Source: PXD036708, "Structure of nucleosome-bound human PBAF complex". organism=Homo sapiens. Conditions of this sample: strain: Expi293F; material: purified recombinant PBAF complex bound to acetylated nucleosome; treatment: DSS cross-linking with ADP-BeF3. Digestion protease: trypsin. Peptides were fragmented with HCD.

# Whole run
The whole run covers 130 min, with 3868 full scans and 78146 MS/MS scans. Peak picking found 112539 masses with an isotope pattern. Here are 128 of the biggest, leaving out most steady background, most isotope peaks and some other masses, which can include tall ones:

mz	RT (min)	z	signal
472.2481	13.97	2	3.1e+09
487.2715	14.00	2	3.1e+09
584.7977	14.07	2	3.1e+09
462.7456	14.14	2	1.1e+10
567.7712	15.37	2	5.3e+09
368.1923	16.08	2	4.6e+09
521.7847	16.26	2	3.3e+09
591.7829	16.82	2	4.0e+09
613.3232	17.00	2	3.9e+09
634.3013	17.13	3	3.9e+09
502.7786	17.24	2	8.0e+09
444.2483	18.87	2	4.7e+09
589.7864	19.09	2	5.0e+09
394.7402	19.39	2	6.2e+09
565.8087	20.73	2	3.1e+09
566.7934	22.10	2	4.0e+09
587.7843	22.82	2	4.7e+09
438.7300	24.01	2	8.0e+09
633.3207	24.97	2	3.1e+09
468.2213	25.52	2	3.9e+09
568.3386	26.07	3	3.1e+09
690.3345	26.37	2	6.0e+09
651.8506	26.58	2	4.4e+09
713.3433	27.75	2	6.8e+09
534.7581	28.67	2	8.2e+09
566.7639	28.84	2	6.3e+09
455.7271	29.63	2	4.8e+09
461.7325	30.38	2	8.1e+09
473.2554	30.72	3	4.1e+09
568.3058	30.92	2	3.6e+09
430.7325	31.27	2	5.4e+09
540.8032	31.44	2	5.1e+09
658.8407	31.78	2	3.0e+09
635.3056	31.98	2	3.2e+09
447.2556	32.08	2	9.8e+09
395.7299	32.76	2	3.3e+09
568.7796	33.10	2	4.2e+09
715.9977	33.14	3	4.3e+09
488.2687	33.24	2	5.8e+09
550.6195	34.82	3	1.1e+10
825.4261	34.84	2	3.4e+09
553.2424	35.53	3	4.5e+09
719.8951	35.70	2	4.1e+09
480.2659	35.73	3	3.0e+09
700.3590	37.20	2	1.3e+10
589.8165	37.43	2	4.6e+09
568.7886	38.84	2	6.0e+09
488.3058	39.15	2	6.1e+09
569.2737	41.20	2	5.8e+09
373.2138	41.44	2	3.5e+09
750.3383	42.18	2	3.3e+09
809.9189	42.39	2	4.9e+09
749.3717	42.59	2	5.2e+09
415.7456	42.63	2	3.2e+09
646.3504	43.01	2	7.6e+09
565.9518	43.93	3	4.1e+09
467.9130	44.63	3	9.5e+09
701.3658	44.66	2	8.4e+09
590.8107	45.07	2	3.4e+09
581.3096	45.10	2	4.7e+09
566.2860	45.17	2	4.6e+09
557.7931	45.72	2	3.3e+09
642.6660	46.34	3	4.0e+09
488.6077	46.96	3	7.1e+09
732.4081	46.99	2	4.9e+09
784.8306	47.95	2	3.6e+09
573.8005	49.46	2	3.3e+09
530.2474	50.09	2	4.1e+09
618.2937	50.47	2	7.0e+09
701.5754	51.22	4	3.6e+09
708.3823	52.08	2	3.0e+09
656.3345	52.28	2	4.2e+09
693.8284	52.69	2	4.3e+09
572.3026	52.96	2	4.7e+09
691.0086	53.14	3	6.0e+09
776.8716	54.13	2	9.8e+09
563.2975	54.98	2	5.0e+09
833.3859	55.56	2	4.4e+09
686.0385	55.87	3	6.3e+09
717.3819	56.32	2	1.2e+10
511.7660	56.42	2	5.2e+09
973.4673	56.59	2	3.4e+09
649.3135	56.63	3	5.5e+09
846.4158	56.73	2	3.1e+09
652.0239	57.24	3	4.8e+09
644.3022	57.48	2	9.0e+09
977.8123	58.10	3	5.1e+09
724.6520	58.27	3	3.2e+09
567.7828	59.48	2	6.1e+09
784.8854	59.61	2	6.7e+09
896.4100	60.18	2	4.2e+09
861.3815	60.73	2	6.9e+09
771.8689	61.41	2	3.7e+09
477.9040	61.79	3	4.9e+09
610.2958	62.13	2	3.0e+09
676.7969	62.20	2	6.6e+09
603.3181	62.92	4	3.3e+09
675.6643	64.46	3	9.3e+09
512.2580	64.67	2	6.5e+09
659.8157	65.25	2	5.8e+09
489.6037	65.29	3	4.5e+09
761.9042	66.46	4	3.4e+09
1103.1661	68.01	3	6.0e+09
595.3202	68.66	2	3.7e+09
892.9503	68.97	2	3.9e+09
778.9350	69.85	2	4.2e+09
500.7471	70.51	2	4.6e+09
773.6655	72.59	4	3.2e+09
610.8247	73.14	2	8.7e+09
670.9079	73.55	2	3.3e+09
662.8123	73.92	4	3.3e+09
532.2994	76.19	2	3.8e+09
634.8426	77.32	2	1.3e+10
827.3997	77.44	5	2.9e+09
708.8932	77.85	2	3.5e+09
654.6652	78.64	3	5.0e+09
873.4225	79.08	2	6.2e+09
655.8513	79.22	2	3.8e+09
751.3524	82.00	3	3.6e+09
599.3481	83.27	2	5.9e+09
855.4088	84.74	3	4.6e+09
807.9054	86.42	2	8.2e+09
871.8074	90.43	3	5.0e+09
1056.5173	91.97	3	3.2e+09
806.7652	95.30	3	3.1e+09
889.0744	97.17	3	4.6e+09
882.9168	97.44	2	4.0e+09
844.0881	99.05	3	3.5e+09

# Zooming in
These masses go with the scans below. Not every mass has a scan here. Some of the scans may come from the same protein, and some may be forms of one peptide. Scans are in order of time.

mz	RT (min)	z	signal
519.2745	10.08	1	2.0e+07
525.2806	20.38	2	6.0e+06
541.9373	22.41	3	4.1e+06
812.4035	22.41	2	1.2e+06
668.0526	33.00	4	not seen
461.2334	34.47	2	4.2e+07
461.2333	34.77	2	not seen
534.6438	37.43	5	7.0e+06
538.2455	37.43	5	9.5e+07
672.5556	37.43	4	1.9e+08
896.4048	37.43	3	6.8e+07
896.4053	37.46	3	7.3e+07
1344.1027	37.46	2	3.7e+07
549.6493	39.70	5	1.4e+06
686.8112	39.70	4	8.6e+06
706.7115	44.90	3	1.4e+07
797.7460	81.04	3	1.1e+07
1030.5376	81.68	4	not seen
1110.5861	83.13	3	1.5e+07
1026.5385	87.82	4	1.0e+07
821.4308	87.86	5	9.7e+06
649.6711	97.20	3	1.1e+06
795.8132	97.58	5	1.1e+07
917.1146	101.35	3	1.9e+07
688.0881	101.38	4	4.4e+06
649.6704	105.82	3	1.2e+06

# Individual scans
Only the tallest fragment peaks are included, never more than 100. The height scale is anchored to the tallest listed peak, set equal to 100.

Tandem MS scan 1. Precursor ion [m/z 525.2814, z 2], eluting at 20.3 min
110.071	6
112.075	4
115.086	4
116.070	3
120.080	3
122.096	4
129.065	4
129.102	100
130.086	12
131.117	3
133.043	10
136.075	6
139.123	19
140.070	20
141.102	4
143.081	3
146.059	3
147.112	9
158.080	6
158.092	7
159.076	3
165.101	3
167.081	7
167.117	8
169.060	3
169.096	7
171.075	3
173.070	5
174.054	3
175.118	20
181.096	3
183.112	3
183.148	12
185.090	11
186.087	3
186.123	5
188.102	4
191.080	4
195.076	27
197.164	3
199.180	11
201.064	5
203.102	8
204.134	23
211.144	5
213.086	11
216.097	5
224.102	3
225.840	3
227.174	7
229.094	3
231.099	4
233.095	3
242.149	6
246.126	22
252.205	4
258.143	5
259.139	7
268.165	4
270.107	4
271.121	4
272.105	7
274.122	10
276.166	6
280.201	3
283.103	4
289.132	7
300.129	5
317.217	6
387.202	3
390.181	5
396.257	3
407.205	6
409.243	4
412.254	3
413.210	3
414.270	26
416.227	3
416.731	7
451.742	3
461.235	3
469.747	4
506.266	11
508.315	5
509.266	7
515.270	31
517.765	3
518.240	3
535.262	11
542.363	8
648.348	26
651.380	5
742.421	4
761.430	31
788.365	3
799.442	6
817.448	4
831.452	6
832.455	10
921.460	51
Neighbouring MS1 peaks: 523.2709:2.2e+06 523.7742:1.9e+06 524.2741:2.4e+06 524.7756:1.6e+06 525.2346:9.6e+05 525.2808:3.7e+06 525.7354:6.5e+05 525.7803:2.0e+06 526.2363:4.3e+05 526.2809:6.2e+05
Candidate peptides:
1. KC(cam)ILQMTR, 0.99
Source protein: Histone acetyltransferase KAT2A (KAT2A, Q92830)
Ions assigned:
y7+	921.460
y6+	761.430
y5+	648.348
y1+	175.118
y4+	535.262
Imm-C(cam)	133.043
b2+	289.132
b2-NH3+	272.105
y2-NH3+	259.139
y1-NH3+	158.092
y3+	407.205
y2+	276.166
y3-NH3+	390.181
b2-H2O+	271.121
y7++	461.235
y4-NH3+	518.240
internal C(cam)IL	387.202

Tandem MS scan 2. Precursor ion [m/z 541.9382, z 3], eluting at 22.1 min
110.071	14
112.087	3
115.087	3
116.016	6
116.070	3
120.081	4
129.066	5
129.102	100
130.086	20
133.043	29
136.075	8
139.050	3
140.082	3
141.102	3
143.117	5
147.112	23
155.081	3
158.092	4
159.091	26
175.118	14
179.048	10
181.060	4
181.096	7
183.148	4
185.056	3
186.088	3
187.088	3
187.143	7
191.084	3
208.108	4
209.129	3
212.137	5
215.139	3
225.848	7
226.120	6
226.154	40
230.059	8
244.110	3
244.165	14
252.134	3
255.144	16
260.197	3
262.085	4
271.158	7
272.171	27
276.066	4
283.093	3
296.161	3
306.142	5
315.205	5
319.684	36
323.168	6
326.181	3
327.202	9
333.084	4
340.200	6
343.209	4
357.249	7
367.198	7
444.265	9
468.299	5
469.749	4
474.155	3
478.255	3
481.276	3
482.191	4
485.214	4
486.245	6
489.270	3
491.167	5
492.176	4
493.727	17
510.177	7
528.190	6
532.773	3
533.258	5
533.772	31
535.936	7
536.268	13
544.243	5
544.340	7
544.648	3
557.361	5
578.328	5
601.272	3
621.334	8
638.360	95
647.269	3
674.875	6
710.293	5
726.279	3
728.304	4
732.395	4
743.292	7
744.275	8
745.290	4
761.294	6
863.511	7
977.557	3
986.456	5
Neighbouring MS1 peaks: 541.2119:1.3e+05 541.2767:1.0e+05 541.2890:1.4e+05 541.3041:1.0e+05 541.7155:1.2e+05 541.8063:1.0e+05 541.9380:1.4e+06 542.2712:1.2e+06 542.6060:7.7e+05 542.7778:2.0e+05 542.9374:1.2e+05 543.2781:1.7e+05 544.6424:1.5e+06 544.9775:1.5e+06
Candidate peptides:
1. C(cam)N(deam)GWKNPKPPTAPR, 0.99
Source protein: Histone acetyltransferase KAT2A (KAT2A, Q92830)
Ions assigned:
y6+	638.360
internal PK	226.154
y6++	319.684
a1+	133.043
y2+	272.171
Imm-W	159.091
b8++	493.727
y2-NH3+	255.144
y1+	175.118
parent-NH3+++	536.268
y4+	444.265
y6-NH3+	621.334
b6-NH3+	744.275
y8+	863.511
y5++	271.158
parent-H2O+++	535.936
b6-H2O+	743.292
internal PPTA	367.198
y12++	674.875
b6+	761.294
internal KNP	340.200
internal GWKN	486.245
b9-H2O++	533.258
b8+	986.456
y1-NH3+	158.092
b8-NH3++	485.214
b3+	333.084
y3+	343.209
y13++	732.395
b2+	276.066
internal PPT	296.161
y3-NH3+	326.181
Imm-R-NH3	112.087
b5+	647.269
y9+	977.557
internal GW	244.110

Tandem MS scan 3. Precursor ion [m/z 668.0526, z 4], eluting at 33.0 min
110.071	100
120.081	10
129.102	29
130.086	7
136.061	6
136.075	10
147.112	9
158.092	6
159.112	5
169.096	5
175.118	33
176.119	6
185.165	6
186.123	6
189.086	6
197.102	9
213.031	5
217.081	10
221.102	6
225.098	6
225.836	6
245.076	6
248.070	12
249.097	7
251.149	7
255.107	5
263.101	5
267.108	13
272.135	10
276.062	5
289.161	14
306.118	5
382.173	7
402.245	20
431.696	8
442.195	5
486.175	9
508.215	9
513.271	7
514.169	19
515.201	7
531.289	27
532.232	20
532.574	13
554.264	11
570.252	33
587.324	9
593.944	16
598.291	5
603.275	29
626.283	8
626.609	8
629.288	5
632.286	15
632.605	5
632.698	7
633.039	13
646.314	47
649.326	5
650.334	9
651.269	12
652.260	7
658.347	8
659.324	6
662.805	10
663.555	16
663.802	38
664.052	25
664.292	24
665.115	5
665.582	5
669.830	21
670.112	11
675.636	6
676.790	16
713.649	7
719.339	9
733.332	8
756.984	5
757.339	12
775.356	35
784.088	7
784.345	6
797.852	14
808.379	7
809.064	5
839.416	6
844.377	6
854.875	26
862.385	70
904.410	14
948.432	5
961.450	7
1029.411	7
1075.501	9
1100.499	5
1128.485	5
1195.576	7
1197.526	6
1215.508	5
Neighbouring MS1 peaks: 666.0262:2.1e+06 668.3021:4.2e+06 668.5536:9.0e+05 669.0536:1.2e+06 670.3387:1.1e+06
Candidate peptides:
1. SC(cam)EHPLAD(-h2o)HVSHLENVSEDEINR, 0.65
2. SC(cam)EHPLADHVS(-h2o)HLENVSEDEINR, 0.15
Source protein: Histone acetyltransferase KAT2A (KAT2A, Q92830), if the peptide is right
Ions assigned, taking the likeliest candidate:
Imm-H	110.071
y7+	862.385
y5+	646.314
parent-NH3++++	663.802
y6+	775.356
b15+++	570.252
y1+	175.118
b16+++	603.275
y4+	531.289
b15++	854.875
parent-NH3++++ isotope	664.052
b14+++	532.232
y3+	402.245
b4+	514.169
b12++	676.790
parent-H2O++++	663.555
b17+++	632.286
b16++	904.410
b14++	797.852
y2+	289.161
internal EH	267.108
y6-H2O+	757.339
b2+	248.070
internal SE	217.081
y2-NH3+	272.135
y9+	1075.501
y19+++	719.339
a4+	486.175
internal SH-CO	197.102
b13++	733.332
y7++	431.696
internal EH-H2O	249.097
b9+	1029.411
b19+++	713.649
y8+	961.450
y4-H2O+	513.271
internal HL	251.149
y1-NH3+	158.092
internal SH	225.098
internal SE-CO	189.086
y7-H2O+	844.377
internal ED	245.076
y11++	659.324
b5++	306.118
b11+	1215.508
b10+	1128.485
y5-NH3+	629.288

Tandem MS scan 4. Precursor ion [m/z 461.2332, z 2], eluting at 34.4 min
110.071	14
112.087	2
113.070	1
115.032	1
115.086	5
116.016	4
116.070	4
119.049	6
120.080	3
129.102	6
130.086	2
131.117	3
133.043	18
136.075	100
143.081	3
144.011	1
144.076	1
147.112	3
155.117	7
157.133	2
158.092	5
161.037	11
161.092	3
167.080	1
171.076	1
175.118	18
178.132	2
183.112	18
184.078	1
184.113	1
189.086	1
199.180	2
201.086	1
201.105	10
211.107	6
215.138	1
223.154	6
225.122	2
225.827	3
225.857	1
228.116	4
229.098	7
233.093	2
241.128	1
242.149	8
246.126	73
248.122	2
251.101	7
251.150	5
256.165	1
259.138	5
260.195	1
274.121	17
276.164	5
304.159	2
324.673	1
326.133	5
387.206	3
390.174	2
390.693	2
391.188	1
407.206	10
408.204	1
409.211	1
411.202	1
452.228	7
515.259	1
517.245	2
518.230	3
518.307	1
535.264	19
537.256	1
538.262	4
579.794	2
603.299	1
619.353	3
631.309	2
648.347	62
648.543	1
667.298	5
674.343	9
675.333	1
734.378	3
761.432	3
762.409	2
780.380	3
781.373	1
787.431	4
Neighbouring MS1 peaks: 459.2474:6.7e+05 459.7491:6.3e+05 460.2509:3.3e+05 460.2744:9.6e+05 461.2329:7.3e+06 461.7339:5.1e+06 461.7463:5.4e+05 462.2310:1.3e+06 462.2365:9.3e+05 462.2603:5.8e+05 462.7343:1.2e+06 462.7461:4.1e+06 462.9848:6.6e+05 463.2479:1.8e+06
Relative to scan 1, this peptide measures about 128.10 Da lighter. Shared peaks include scan 1's y1+, y2+, y3+, y4+, y5+ and y6+.
Candidate peptides:
1. C(cam)ILQMTR, 0.99
Source protein: Histone acetyltransferase KAT2A (KAT2A, Q92830)
Ions assigned:
a2+	246.126
y5+	648.347
y4+	535.264
y1+	175.118
a1+	133.043
b2+	274.121
y3+	407.206
internal LQ	242.149
parent-H2O++	452.228
y1-NH3+	158.092
y2-NH3+	259.138
y2+	276.164
y6+	761.432
b3+	387.206
y3-NH3+	390.174
Imm-R-NH3	112.087
internal MT	233.093
y5++	324.673
b4+	515.259

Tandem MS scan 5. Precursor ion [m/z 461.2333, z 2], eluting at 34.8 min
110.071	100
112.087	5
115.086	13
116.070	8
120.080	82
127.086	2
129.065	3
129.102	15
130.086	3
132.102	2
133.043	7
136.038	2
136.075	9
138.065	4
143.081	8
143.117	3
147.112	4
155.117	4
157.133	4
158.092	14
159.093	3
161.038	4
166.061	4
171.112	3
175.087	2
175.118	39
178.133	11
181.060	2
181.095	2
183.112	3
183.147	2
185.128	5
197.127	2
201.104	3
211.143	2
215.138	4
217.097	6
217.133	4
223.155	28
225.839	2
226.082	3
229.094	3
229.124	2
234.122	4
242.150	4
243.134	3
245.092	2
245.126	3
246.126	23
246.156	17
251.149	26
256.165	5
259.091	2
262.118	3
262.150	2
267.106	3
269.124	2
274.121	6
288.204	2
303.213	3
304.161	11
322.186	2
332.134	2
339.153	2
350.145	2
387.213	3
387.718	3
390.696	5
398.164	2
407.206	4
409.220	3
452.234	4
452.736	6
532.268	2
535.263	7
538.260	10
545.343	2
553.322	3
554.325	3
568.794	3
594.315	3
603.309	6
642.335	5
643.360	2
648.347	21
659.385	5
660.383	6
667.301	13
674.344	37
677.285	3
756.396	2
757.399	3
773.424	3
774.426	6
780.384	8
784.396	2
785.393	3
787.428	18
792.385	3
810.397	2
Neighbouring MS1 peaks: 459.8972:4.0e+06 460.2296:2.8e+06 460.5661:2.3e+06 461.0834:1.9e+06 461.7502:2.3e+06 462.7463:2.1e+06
Candidate peptides:
1. C(cam)ILQMTR, 0.35
Source protein: Histone acetyltransferase KAT2A (KAT2A, Q92830), if the peptide is right
Ions assigned:
y1+	175.118
a2+	246.126
y5+	648.347
y1-NH3+	158.092
y4+	535.263
a1+	133.043
b2+	274.121
Imm-R-NH3	112.087
y3+	407.206

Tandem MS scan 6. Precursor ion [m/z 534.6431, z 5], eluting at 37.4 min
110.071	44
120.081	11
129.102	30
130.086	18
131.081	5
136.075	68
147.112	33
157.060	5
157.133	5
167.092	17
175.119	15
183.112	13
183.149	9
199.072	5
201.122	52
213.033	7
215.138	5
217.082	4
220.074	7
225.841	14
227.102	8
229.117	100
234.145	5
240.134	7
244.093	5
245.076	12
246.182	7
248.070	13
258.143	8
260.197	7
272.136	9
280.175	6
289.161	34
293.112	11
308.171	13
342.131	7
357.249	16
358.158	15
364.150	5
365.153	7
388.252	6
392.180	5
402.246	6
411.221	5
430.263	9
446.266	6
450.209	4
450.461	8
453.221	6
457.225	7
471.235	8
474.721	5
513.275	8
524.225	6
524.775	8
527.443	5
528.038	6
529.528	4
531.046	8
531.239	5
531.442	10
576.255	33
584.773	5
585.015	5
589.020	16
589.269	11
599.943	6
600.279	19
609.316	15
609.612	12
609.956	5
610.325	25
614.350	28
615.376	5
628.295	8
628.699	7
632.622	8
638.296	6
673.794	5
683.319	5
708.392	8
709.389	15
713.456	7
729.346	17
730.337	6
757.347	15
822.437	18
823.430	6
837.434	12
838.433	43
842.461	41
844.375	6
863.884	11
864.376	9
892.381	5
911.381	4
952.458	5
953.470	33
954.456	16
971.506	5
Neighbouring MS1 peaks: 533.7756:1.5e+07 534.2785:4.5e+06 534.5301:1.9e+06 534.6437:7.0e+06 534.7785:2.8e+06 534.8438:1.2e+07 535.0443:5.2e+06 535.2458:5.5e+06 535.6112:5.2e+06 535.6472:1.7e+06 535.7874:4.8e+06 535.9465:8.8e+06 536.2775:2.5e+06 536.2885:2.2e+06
Candidate peptides:
1. SC(cam)EHPLADHVSHLENVSEDE(-h2o)INR, 0.20
2. SC(cam)EHPLADHVSHLENVSED(-h2o)EINR, 0.15
Source protein: Histone acetyltransferase KAT2A (KAT2A, Q92830), if the peptide is right
Ions assigned, taking the likeliest candidate:
Imm-H	110.071
y2+	289.161
b15+++	576.255
y6+	757.347
y1+	175.119
b2+	248.070
b15++	863.884
parent-NH3^5 isotope	531.442
y2-NH3+	272.136
y5+	628.295
parent-H2O^5	531.046
y4+	513.275
a2+	220.074
b17+++	638.296
y7+	844.375
y3+	402.246
b9++	524.225
parent-NH3^5	531.239
y10-H2O++	584.773

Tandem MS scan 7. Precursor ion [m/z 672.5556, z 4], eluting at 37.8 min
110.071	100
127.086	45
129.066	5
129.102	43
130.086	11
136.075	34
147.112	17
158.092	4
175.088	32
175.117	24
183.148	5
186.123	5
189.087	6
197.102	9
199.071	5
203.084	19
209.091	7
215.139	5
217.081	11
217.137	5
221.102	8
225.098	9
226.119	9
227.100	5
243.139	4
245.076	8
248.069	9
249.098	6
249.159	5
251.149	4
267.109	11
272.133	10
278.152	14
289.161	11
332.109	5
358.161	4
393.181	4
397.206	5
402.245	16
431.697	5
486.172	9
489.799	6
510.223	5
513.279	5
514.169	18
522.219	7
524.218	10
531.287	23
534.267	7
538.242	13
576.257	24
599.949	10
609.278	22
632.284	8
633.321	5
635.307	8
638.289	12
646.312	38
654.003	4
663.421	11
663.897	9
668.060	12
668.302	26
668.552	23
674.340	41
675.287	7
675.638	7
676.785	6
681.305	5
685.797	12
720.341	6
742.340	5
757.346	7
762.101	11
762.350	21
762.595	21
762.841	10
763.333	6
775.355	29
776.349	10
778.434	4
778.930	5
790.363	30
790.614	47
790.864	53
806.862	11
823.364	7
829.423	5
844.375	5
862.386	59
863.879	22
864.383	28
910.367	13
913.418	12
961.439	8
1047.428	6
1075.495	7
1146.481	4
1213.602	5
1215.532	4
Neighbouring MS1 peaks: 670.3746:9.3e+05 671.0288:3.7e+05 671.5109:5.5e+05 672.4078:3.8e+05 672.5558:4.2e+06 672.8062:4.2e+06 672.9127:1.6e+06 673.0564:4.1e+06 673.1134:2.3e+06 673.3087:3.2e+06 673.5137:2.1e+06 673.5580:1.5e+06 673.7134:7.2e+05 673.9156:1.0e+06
Candidate peptides:
1. SC(cam)EHPLADHVSHLENVSEDEINR, 0.99
Source protein: Histone acetyltransferase KAT2A (KAT2A, Q92830)
Ions assigned:
Imm-H	110.071
y7+	862.386
y5+	646.312
y6+	775.355
b15++ isotope	864.383
parent-NH3++++	668.302
y1+	175.117
b15+++	576.257
y4+	531.287
parent-NH3++++ isotope	668.552
b16+++	609.278
b15++	863.879
y13-H2O++	762.350
b4+	514.169
y3+	402.245
b14+++	538.242
b8+	910.367
parent-H2O++++	668.060
b17+++	638.289
b12++	685.797
b16++	913.418
internal EH	267.109
b14++	806.862
y2+	289.161
internal SE	217.081
y13-NH3++	762.841
b9++	524.218
y2-NH3+	272.133
b2+	248.069
internal SH	225.098
a4+	486.172
internal SH-CO	197.102
internal ED	245.076
internal PLADH	534.267
y6-H2O+	757.346
y9+	1075.495
b9+	1047.428
internal EH-H2O	249.098
internal SE-CO	189.087
b12-H2O++	676.785
b13++	742.340
y7++	431.697
internal SE-H2O	199.071
y4-H2O+	513.279
b18+++	681.305
internal SED	332.109
y7-H2O+	844.375
internal PLAD	397.206
internal HL	251.149
internal DEI	358.161
y1-NH3+	158.092

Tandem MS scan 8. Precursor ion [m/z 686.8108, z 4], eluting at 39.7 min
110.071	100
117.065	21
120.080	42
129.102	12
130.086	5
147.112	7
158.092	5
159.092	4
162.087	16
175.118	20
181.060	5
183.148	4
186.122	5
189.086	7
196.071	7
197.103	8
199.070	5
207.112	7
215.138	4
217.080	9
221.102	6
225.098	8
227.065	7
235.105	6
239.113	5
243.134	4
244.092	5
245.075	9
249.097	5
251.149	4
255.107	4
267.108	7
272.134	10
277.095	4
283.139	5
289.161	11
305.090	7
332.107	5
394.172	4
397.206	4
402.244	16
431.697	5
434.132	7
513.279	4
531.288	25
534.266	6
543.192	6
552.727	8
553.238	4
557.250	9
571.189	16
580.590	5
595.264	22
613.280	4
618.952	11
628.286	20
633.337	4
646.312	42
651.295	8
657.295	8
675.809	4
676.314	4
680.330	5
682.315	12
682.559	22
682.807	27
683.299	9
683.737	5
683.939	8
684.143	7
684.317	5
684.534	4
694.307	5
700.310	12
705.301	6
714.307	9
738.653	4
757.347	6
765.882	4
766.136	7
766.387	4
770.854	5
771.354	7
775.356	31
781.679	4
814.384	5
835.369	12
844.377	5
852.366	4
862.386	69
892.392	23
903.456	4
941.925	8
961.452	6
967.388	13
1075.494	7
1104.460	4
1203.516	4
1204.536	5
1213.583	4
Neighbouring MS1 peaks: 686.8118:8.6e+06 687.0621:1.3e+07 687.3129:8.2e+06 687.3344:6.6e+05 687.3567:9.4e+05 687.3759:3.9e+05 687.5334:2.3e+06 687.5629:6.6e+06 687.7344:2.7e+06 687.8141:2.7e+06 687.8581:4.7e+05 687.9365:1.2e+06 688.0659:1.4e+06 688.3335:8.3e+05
Relative to scan 7, the neutral mass is about 57.02 Da heavier. Recurring here: scan 7's y2+, y3+, y4+, y5+, y6+, y7+, y7++ and y9+. Shifted by that mass, divided by the ion's charge: scan 7's b2+ to 305.090, b4+ to 571.189, b8+ to 967.388, b9++ to 552.727, b12++ to 714.307.
Candidate peptides:
1. (cam)-SC(cam)EHPLADHVSHLENVSEDEINR, 0.85
Source protein: Histone acetyltransferase KAT2A (KAT2A, Q92830)
Ions assigned:
Imm-H	110.071
y7+	862.386
y5+	646.312
y6+	775.356
parent-NH3++++ isotope	682.807
y4+	531.288
b15++	892.392
b15+++	595.264
parent-NH3++++	682.559
a1+	117.065
y1+	175.118
b16+++	628.286
y3+	402.244
b4+	571.189
b8+	967.388
b18+++	700.310
b14++	835.369
y2+	289.161
y2-NH3+	272.134
internal SE	217.080
b14+++	557.250
internal ED	245.075
b12++	714.307
b17+++	657.295
internal SH	225.098
b9++	552.727
b16++	941.925
internal SH-CO	197.103
b2+	305.090
y9+	1075.494
internal SE-CO	189.086
b3+	434.132
y13++	771.354
internal EH	267.108
internal ED-H2O	227.065
y6-H2O+	757.347
b12-H2O++	705.301
y8+	961.452
a4+	543.192
internal PLADH	534.266
internal SE-H2O	199.070
b13++	770.854
y10+	1204.536
internal EN	244.092
y7-H2O+	844.377
y1-NH3+	158.092
internal EH-H2O	249.097
y7++	431.697
internal SED	332.107
internal EH-CO	239.113
y4-H2O+	513.279
internal HL	251.149
internal PLADHV	633.337
b19+++	738.653
internal LE	243.134
b10+	1203.516
a2+	277.095
b7+	852.366
internal LE-CO	215.138
internal PLAD	397.206

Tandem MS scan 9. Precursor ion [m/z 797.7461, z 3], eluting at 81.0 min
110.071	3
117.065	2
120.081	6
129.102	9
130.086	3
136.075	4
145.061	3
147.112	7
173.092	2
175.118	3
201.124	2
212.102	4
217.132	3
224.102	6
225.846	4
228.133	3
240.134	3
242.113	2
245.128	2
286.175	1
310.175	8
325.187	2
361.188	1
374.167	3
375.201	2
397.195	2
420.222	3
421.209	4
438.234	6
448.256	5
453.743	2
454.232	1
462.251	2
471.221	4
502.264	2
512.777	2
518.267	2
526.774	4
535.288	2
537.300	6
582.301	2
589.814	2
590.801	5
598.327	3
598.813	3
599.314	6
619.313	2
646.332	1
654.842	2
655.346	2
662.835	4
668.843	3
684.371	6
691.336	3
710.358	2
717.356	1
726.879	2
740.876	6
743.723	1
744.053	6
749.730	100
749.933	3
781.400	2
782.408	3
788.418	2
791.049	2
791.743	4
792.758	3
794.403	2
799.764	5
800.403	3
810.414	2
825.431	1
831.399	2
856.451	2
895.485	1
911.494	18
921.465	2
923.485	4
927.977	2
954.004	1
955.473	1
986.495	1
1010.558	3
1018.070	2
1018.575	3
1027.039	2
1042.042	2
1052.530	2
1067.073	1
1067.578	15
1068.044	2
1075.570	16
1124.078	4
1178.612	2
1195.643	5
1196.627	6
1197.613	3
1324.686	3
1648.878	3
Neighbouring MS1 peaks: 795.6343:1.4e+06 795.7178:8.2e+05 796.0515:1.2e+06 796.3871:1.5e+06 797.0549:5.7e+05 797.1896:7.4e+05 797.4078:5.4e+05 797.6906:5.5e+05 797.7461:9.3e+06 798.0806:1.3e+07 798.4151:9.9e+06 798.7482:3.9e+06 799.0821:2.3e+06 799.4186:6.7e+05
Candidate peptides:
1. GSPPFEKPNIEQGVLNFVQYK, 0.99
Source protein: Histone acetyltransferase KAT2A (KAT2A, Q92830)
Ions assigned:
y19+++	749.730
y7+	911.494
y18++	1075.570
y9+	1067.578
y1-H2O+	129.102
y2+	310.175
y1+	147.112
internal PPFEK	599.314
b14++	740.876
Imm-F	120.081
y4+	537.300
b3-H2O+	224.102
y3+	438.234
y5+	684.371
y10+	1195.643
Imm-Y	136.075
b12++	662.835
y19++	1124.078
y3-NH3+	421.209
parent-H2O+++	791.743
internal PPFE	471.221
y11+	1324.686
y10++	598.327
y1-NH3+	130.086
b13++	691.336
y8+	1010.558
y3-H2O+	420.222
y14+	1648.878
b2+	145.061
internal LNF	375.201
y10-NH3+	1178.612
b15-H2O++	788.418
y17++	1027.039
internal PFEK	502.264
a2+	117.065
b3+	242.113
b17++	927.977
internal PNI	325.187
y10-NH3++	589.814
internal NFV	361.188
internal PNIE	454.232

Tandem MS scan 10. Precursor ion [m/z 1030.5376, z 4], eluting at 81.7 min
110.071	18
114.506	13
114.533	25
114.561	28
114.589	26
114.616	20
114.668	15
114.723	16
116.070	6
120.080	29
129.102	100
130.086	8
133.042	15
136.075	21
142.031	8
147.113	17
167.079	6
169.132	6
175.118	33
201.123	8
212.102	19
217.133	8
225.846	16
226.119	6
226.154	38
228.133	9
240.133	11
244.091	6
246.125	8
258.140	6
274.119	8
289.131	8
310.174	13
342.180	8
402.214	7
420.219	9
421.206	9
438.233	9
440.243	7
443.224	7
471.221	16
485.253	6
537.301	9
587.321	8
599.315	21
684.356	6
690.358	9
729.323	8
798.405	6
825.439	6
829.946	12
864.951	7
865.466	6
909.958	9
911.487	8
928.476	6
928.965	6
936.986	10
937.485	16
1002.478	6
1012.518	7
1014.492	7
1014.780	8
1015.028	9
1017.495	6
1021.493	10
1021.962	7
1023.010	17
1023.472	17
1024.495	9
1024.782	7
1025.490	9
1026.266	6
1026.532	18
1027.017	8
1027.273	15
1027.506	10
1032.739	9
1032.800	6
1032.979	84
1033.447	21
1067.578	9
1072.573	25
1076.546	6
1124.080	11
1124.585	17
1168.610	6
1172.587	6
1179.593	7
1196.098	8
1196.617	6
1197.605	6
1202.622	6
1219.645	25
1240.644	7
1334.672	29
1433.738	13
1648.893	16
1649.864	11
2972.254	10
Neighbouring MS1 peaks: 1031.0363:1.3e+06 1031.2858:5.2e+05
Compared with scan 9, this peptide measures about 1727.90 Da heavier. The peaks in common include scan 9's y3+, y4+, y5+, y7+, y9+, y14+, y17++ and y19++.
Candidate peptides:
1. KC(cam)ILQM(ox)TRPVVEGSLGSPPFEKPNIEQGVLNFVQYK, 0.90
Source protein: Histone acetyltransferase KAT2A (KAT2A, Q92830)
Ions assigned:
y1-H2O+	129.102
Imm-F	120.080
Imm-Y	136.075
y1+	147.113
y19++ isotope	1124.585
b17++ isotope	937.485
y14+	1648.893
Imm-C(cam)	133.042
y2+	310.174
y19++	1124.080
b17++	936.986
y3-H2O+	420.219
y3-NH3+	421.206
y9+	1067.578
y3+	438.233
y4+	537.301
y21++	1196.098
y7+	911.487
b2+	289.131
y1-NH3+	130.086
y17++	1027.017
b15++	864.951
b3+	402.214
y5+	684.356
y6+	798.405
parent-NH3++++	1026.266
b17-NH3++	928.476

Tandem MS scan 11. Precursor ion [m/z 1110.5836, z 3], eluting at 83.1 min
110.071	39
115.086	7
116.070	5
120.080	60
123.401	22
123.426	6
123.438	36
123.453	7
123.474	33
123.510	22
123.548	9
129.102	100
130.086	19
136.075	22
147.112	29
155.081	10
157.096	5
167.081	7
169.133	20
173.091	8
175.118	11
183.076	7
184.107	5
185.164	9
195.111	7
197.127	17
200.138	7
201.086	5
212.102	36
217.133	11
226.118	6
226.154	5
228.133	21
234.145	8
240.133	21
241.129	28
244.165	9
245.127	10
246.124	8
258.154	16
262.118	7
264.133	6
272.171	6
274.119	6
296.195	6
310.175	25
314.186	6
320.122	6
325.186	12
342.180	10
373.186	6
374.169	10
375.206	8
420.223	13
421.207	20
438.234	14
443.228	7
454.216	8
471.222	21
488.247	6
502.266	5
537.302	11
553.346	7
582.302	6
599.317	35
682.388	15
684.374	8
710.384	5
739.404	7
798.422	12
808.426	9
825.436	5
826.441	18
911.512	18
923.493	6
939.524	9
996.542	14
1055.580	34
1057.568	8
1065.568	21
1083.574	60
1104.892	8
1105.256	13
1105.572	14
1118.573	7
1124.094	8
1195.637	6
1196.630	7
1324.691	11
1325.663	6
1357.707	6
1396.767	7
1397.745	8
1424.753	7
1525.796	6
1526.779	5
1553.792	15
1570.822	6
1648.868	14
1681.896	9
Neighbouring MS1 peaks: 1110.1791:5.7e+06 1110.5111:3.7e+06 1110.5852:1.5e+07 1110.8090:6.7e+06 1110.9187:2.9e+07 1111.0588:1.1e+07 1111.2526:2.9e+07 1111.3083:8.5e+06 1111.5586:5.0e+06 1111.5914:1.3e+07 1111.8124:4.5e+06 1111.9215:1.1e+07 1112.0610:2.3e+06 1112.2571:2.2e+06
Relative to scan 9, the neutral mass is about 938.51 Da heavier. The peaks in common include that scan's y2+, y3+, y4+, y5+, y10+, y11+, y14+ and y19++. Moved by the same mass: scan 9's b2+ to 1083.574 (b11+ here).
Candidate peptides:
1. TRPVVEGSLGSPPFEKPNIEQGVLNFVQYK, 0.99
Source protein: Histone acetyltransferase KAT2A (KAT2A, Q92830)
Ions assigned:
y1-H2O+	129.102
Imm-F	120.080
b11+	1083.574
internal PPFEK	599.317
a11+	1055.580
y1+	147.112
b2-NH3+	241.129
y2+	310.175
Imm-Y	136.075
internal PPFE	471.222
b11-H2O+	1065.568
y3-NH3+	421.207
y1-NH3+	130.086
b8+	826.441
b2+	258.154
b15+	1553.792
b6+	682.388
b10+	996.542
y14+	1648.868
y3+	438.234
y3-H2O+	420.223
internal PNI	325.186
y6+	798.422
y11+	1324.691
y4+	537.302
internal PPF	342.180
internal PFE	374.169
b8-H2O+	808.426
b16+	1681.896
b9+	939.524
y5+	684.374
y19++	1124.094
b5+	553.346
b7+	739.404
b14+	1424.753
internal PVV	296.195
y10+	1195.637
a15+	1525.796
b12-NH3++	582.302
y12-H2O++	710.384
internal PFEK	502.266

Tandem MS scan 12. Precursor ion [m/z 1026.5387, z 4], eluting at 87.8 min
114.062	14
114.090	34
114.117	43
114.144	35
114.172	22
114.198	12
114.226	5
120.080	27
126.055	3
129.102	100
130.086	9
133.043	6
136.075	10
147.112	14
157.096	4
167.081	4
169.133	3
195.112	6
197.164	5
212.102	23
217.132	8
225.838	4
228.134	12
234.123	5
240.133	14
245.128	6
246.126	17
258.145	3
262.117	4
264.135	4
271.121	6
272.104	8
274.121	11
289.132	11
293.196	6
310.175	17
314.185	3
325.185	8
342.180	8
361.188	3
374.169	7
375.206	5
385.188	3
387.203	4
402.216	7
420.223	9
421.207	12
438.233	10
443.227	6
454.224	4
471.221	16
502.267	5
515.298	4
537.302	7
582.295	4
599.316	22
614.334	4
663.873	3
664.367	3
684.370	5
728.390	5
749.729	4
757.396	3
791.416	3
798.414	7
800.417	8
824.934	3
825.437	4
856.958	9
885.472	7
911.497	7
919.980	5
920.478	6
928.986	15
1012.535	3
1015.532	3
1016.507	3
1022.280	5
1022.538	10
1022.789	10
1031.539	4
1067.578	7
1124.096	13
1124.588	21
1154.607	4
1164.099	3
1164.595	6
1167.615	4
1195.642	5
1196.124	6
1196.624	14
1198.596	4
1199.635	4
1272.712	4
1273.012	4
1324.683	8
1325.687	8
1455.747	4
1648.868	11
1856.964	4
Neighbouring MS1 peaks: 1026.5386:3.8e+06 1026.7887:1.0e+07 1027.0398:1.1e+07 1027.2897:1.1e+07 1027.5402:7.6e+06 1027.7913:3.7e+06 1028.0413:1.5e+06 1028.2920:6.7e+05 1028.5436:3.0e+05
Compared with scan 10, the neutral mass is about 16.00 Da lighter. The peaks in common include that scan's y4+, y5+, y6+, y7+, y9+, y14+, y19++ and y21++. Moved by the same mass, divided by the ion's charge: that scan's b15++ to 856.958, b17++ to 928.986.
Candidate peptides:
1. KC(cam)ILQMTRPVVEGSLGSPPFEKPNIEQGVLNFVQYK, 0.99
Source protein: Histone acetyltransferase KAT2A (KAT2A, Q92830)
Ions assigned:
y1-H2O+	129.102
Imm-F	120.080
internal PPFEK	599.316
y19++ isotope	1124.588
y2+	310.175
internal PPFE	471.221
b17++	928.986
internal GSL-H2O	240.133
y1+	147.112
y21++ isotope	1196.624
y19++	1124.096
y3-NH3+	421.207
b2+	289.132
y14+	1648.868
Imm-Y	136.075
parent-NH3++++ isotope	1022.538
y3+	438.233
parent-NH3++++ 2nd isotope	1022.789
b15++	856.958
y1-NH3+	130.086
y3-H2O+	420.223
b14++	800.417
y35+++	1325.687
y11+	1324.683
b2-NH3+	272.104
internal PPF	342.180
internal PNI	325.185
y7+	911.497
y9+	1067.578
b16++	885.472
internal PFE	374.169
b3+	402.216
y4+	537.302
y6+	798.414
y21++	1196.124
Imm-C(cam)	133.043
b17-NH3++	920.478
b2-H2O+	271.121
b21++ isotope	1164.595
y5+	684.370
parent-NH3++++	1022.280
y10+	1195.642
b12++	728.390
internal PFEK	502.267
b17-H2O++	919.980
b10++	614.334
b8+	1031.539
y14++ isotope	825.437
y20++	1167.615
b17+	1856.964
y19+++	749.729
internal C(cam)IL	387.203
b4+	515.298
internal NFV	361.188
y14++	824.934
internal GSL	258.145
b3-NH3+	385.188
b14-H2O++	791.416
b11++	663.873
b21++	1164.099

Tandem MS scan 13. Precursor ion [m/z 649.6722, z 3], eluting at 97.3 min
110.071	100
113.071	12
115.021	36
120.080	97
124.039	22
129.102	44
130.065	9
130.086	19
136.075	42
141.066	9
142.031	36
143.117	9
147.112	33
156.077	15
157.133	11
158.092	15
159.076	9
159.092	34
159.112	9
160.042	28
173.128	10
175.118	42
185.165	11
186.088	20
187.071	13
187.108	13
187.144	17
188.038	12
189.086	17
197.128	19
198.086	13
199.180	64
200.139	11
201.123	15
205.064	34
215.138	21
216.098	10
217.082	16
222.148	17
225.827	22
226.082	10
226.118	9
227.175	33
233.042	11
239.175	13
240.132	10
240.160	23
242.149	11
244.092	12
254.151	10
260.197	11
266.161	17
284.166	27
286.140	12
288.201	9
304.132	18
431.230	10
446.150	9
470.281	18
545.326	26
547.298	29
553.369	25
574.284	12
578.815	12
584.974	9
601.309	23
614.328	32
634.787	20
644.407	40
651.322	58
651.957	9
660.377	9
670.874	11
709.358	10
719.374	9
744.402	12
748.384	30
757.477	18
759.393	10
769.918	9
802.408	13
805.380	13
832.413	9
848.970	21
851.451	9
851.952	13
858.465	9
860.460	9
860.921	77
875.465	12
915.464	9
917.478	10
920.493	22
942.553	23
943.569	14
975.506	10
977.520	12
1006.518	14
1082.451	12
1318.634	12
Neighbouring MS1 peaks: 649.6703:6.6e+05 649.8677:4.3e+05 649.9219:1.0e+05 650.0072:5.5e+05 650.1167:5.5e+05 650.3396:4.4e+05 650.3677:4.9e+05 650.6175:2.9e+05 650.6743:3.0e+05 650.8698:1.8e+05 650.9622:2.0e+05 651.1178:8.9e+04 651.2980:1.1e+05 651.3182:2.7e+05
Candidate peptides:
1. LLGM(ox)VVDVENLFMSVHK, 0.99
Source protein: Histone acetyltransferase KAT2A (KAT2A, Q92830)
Ions assigned:
Imm-H	110.071
Imm-F	120.080
y15++	860.921
a2+	199.180
y11-NH3++	651.322
y1-H2O+	129.102
y1+	147.112
b2+	227.175
y6+	748.384
y5+	601.309
y1-NH3+	130.086
internal GM(ox)V	304.132
y2-H2O+	266.161
b7+	744.402
y15+++	574.284
y11+	1318.634
y8+	975.506
y12++	709.358
b4+	431.230
y14++	832.413

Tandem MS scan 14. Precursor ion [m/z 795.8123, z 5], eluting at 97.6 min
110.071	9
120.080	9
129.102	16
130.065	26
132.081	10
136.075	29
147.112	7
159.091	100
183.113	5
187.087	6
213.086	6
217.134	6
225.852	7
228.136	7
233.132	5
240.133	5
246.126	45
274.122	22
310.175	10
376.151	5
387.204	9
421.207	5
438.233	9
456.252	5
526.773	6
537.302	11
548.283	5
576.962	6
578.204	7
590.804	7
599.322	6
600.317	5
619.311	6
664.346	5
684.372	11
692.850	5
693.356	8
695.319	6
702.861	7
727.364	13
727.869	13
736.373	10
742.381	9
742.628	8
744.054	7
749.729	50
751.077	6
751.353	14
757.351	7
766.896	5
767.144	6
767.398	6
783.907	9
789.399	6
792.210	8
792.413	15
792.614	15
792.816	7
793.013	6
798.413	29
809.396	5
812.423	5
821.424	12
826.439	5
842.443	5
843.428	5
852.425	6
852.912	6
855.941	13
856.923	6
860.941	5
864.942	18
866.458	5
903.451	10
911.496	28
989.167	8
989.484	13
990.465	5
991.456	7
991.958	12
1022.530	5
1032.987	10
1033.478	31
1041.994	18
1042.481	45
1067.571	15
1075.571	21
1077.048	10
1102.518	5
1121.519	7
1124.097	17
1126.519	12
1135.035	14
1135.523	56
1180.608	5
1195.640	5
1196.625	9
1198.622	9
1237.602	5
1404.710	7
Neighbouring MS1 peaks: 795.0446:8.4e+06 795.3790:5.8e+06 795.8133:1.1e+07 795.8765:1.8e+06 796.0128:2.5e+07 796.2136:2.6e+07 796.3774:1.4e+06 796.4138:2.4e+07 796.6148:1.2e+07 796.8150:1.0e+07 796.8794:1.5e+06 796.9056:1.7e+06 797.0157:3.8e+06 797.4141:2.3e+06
Relative to scan 12, the neutral mass is about 128.10 Da lighter. Recurring here: scan 12's y3+, y4+, y5+, y6+, y7+, y10+, y19++ and y19+++. Shifted by that mass, divided by the ion's charge: scan 12's b3+ to 274.122 (b2+ here), b4+ to 387.204 (b3+ here), b8+ to 903.451 (b7+ here), b12++ to 664.346 (b11++ here), b14++ to 736.373 (b13++ here).
Candidate peptides:
1. C(cam)ILQMTRPVVEGSLGSPPFEKPNIEQGVLNFVQYK, 0.99
Source protein: Histone acetyltransferase KAT2A (KAT2A, Q92830)
Ions assigned:
y19+++	749.729
a2+	246.126
y6+	798.413
Imm-Y	136.075
y7+	911.496
b2+	274.122
y18++	1075.571
b16++	864.942
y19++	1124.097
y1-H2O+	129.102
parent-NH3^5	792.413
parent-NH3^5 isotope	792.614
b13-H2O++ isotope	727.869
b16-H2O++	855.941
b13-H2O++	727.364
b15++	821.424
y5+	684.372
y4+	537.302
y2+	310.175
b7+	903.451
b13++	736.373
Imm-F	120.080
b3+	387.204
b14-H2O++	783.907
y3+	438.233
b27+++	989.167
parent-H2O^5	792.210
b12++ isotope	693.356
internal NI	228.136
parent-NH3^5 2nd isotope	792.816
y1+	147.112
y13-H2O++	767.398
parent-NH3^5 3rd isotope	793.013
internal PPFEK	599.322
y3-NH3+	421.207
b11++	664.346
b15-H2O++	812.423
y10+	1195.640
y7++	456.252
b12++	692.850

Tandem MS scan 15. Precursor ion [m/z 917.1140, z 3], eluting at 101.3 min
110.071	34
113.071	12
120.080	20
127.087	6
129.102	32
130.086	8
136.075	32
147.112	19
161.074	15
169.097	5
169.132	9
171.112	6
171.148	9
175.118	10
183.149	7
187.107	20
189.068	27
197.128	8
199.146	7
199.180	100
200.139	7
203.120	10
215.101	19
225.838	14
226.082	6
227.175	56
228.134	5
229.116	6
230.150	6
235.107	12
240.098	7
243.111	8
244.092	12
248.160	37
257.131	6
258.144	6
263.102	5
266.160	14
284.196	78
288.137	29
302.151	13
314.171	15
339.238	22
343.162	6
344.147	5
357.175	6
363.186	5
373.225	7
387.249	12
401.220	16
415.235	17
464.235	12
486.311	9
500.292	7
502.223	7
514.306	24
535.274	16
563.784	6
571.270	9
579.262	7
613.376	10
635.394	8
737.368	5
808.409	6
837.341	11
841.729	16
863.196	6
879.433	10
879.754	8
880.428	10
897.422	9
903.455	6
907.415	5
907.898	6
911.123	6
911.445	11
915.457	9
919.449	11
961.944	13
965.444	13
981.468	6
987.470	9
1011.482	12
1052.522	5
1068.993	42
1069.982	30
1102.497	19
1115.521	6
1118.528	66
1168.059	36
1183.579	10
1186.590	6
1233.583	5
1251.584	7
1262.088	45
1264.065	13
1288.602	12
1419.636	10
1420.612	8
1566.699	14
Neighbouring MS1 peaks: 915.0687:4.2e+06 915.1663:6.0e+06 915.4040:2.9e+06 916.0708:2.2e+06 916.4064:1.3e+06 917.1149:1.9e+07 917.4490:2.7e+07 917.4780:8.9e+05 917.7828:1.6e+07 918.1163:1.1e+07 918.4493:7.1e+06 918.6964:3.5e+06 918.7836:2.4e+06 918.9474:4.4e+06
Compared with scan 13, this peptide measures about 802.33 Da heavier. The peaks in common include scan 13's b2+ and y1+. Shifted by that mass, divided by the ion's charge: scan 13's y14++ to 1233.583 (y21++ here), y15++ to 1262.088 (y22++ here), y15+++ to 841.729 (y22+++ here).
Candidate peptides:
1. LLGMVVDVENLFMSVHKEEDTDTK, 0.99
Source protein: Histone acetyltransferase KAT2A (KAT2A, Q92830)
Ions assigned:
a2+	199.180
b3+	284.196
y19++	1118.528
b2+	227.175
y22++	1262.088
y18++	1068.993
y2+	248.160
y20++	1168.059
Imm-H	110.071
y1-H2O+	129.102
internal GMV	288.137
internal GM	189.068
b5+	514.306
internal SV	187.107
Imm-F	120.080
y9+	1102.497
y1+	147.112
internal VD	215.101
b4+	415.235
y22+++	841.729
internal LGMV	401.220
internal VVD	314.171
internal GM-CO	161.074
internal HK	266.160
y13+	1566.699
y16++	961.944
y8+	965.444
internal LGM	302.151
y11+	1288.602
internal EN	244.092
y4+	464.235
y17++	1011.482
y7+	837.341
parent-NH3+++	911.445
y12+	1419.636
b6+	613.376
a5+	486.311
y15++	897.422
y1-NH3+	130.086
internal NL-CO	200.139
y5+	579.262
b22++	1251.584
y2-H2O+	230.150
internal LG	171.112
internal EN-H2O	226.082
internal VEN	343.162
parent-H2O+++	911.123
internal VE	229.116
internal KE	258.144
internal ENL	357.175
y3+	363.186
internal NL	228.134
internal SV-H2O	169.097
y21++	1233.583
internal DVE	344.147

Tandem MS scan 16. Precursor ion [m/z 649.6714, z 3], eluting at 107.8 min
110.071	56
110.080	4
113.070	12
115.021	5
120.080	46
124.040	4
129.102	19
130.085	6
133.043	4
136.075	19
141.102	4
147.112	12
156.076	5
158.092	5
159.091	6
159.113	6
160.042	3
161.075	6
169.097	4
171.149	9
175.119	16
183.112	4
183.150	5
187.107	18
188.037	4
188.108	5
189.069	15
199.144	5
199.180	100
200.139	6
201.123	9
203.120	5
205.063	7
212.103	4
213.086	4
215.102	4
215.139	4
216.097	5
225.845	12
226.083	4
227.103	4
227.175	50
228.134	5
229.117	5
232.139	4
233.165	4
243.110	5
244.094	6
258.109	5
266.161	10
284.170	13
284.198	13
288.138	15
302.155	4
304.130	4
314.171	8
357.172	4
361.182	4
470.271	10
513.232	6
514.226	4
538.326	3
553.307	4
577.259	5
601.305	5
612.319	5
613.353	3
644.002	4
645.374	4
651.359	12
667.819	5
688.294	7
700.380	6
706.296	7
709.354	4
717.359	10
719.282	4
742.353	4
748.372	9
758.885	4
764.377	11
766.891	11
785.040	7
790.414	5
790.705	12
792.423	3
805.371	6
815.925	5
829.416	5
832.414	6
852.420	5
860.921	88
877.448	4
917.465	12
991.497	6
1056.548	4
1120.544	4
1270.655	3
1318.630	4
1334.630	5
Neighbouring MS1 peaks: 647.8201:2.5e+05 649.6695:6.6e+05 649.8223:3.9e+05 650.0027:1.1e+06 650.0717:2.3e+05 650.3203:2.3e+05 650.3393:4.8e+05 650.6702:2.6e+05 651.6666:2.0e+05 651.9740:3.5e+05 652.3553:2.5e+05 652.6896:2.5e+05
Same precursor as scan 13, but 10 min later. A modification may sit on another residue here, which would move the fragments between the two sites. The peaks in common include scan 13's b2+, y1+, y14++ and y15++.
Candidate peptides:
1. LLGMVVDVENLFM(ox)SVHK, 0.99
Source protein: Histone acetyltransferase KAT2A (KAT2A, Q92830)
Ions assigned:
a2+	199.180
y15++	860.921
Imm-H	110.071
b2+	227.175
Imm-F	120.080
y1-H2O+	129.102
internal SV	187.107
internal GMV	288.138
internal GM	189.069
b3+	284.198
y2+	284.170
y16++	917.465
y1+	147.112
y6+	764.377
y13++	766.891
y12++	717.359
y2-H2O+	266.161
y4+	470.271
internal VE-CO	201.123
internal VV-CO	171.149
internal VVD	314.171
internal EN	244.094
internal SV-CO	159.113
internal GM-CO	161.075
y6-CH4SO+	700.380
y8+	991.497
y14++	832.414
internal NL-CO	200.139
y1-NH3+	130.085
internal VV	199.144
internal NL	228.134
internal EN-CO	216.097
y15-NH3++	852.420
y11+	1334.630
y10-H2O++	601.305
y11++	667.819
internal VE	229.117
internal EN-H2O	226.083
internal VD	215.102
parent-NH3+++	644.002
internal SV-H2O	169.097
y9-CH4SO+	1056.548
y7+	877.448
internal LGM	302.155
y9+	1120.544
y5-CH4SO+	553.307

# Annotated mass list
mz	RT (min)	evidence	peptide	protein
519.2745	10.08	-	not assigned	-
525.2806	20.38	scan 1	KC(cam)ILQMTR	KAT2A
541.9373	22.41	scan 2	C(cam)N(deam)GWKNPKPPTAPR	KAT2A
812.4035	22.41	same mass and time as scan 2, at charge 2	C(cam)N(deam)GWKNPKPPTAPR	KAT2A
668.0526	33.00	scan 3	SC(cam)EHPLAD(-h2o)HVSHLENVSEDEINR (uncertain)	KAT2A, if the peptide is right
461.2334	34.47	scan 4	C(cam)ILQMTR	KAT2A
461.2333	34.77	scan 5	C(cam)ILQMTR (only a guess)	KAT2A, if the peptide is right
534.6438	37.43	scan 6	SC(cam)EHPLADHVSHLENVSEDE(-h2o)INR (only a guess)	KAT2A, if the peptide is right
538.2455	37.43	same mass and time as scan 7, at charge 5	SC(cam)EHPLADHVSHLENVSEDEINR	KAT2A
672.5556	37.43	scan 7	SC(cam)EHPLADHVSHLENVSEDEINR	KAT2A
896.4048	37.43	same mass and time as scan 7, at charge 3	SC(cam)EHPLADHVSHLENVSEDEINR	KAT2A
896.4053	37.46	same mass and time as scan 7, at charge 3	SC(cam)EHPLADHVSHLENVSEDEINR	KAT2A
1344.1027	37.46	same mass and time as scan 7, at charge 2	SC(cam)EHPLADHVSHLENVSEDEINR	KAT2A
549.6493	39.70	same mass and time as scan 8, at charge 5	(cam)-SC(cam)EHPLADHVSHLENVSEDEINR	KAT2A
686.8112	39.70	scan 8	(cam)-SC(cam)EHPLADHVSHLENVSEDEINR	KAT2A
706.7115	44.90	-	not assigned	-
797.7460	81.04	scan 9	GSPPFEKPNIEQGVLNFVQYK	KAT2A
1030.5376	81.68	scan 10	KC(cam)ILQM(ox)TRPVVEGSLGSPPFEKPNIEQGVLNFVQYK	KAT2A
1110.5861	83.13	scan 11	TRPVVEGSLGSPPFEKPNIEQGVLNFVQYK	KAT2A
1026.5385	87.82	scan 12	KC(cam)ILQMTRPVVEGSLGSPPFEKPNIEQGVLNFVQYK	KAT2A
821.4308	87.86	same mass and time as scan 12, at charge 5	KC(cam)ILQMTRPVVEGSLGSPPFEKPNIEQGVLNFVQYK	KAT2A
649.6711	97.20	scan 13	LLGM(ox)VVDVENLFMSVHK	KAT2A
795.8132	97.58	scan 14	C(cam)ILQMTRPVVEGSLGSPPFEKPNIEQGVLNFVQYK	KAT2A
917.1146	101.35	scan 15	LLGMVVDVENLFMSVHKEEDTDTK	KAT2A
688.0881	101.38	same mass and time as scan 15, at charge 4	LLGMVVDVENLFMSVHKEEDTDTK	KAT2A
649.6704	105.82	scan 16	LLGMVVDVENLFM(ox)SVHK	KAT2A

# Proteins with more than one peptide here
- Scans 1, 2, 4, 7, 8, 9, 10, 11, 12, 13, 14, 15 and 16: 10 peptides of Histone acetyltransferase KAT2A (KAT2A, Q92830). These scans cover residues 120-133, 149-195 and 207-242 of its 837 residues. Scans 3, 5 and 6 may belong here too.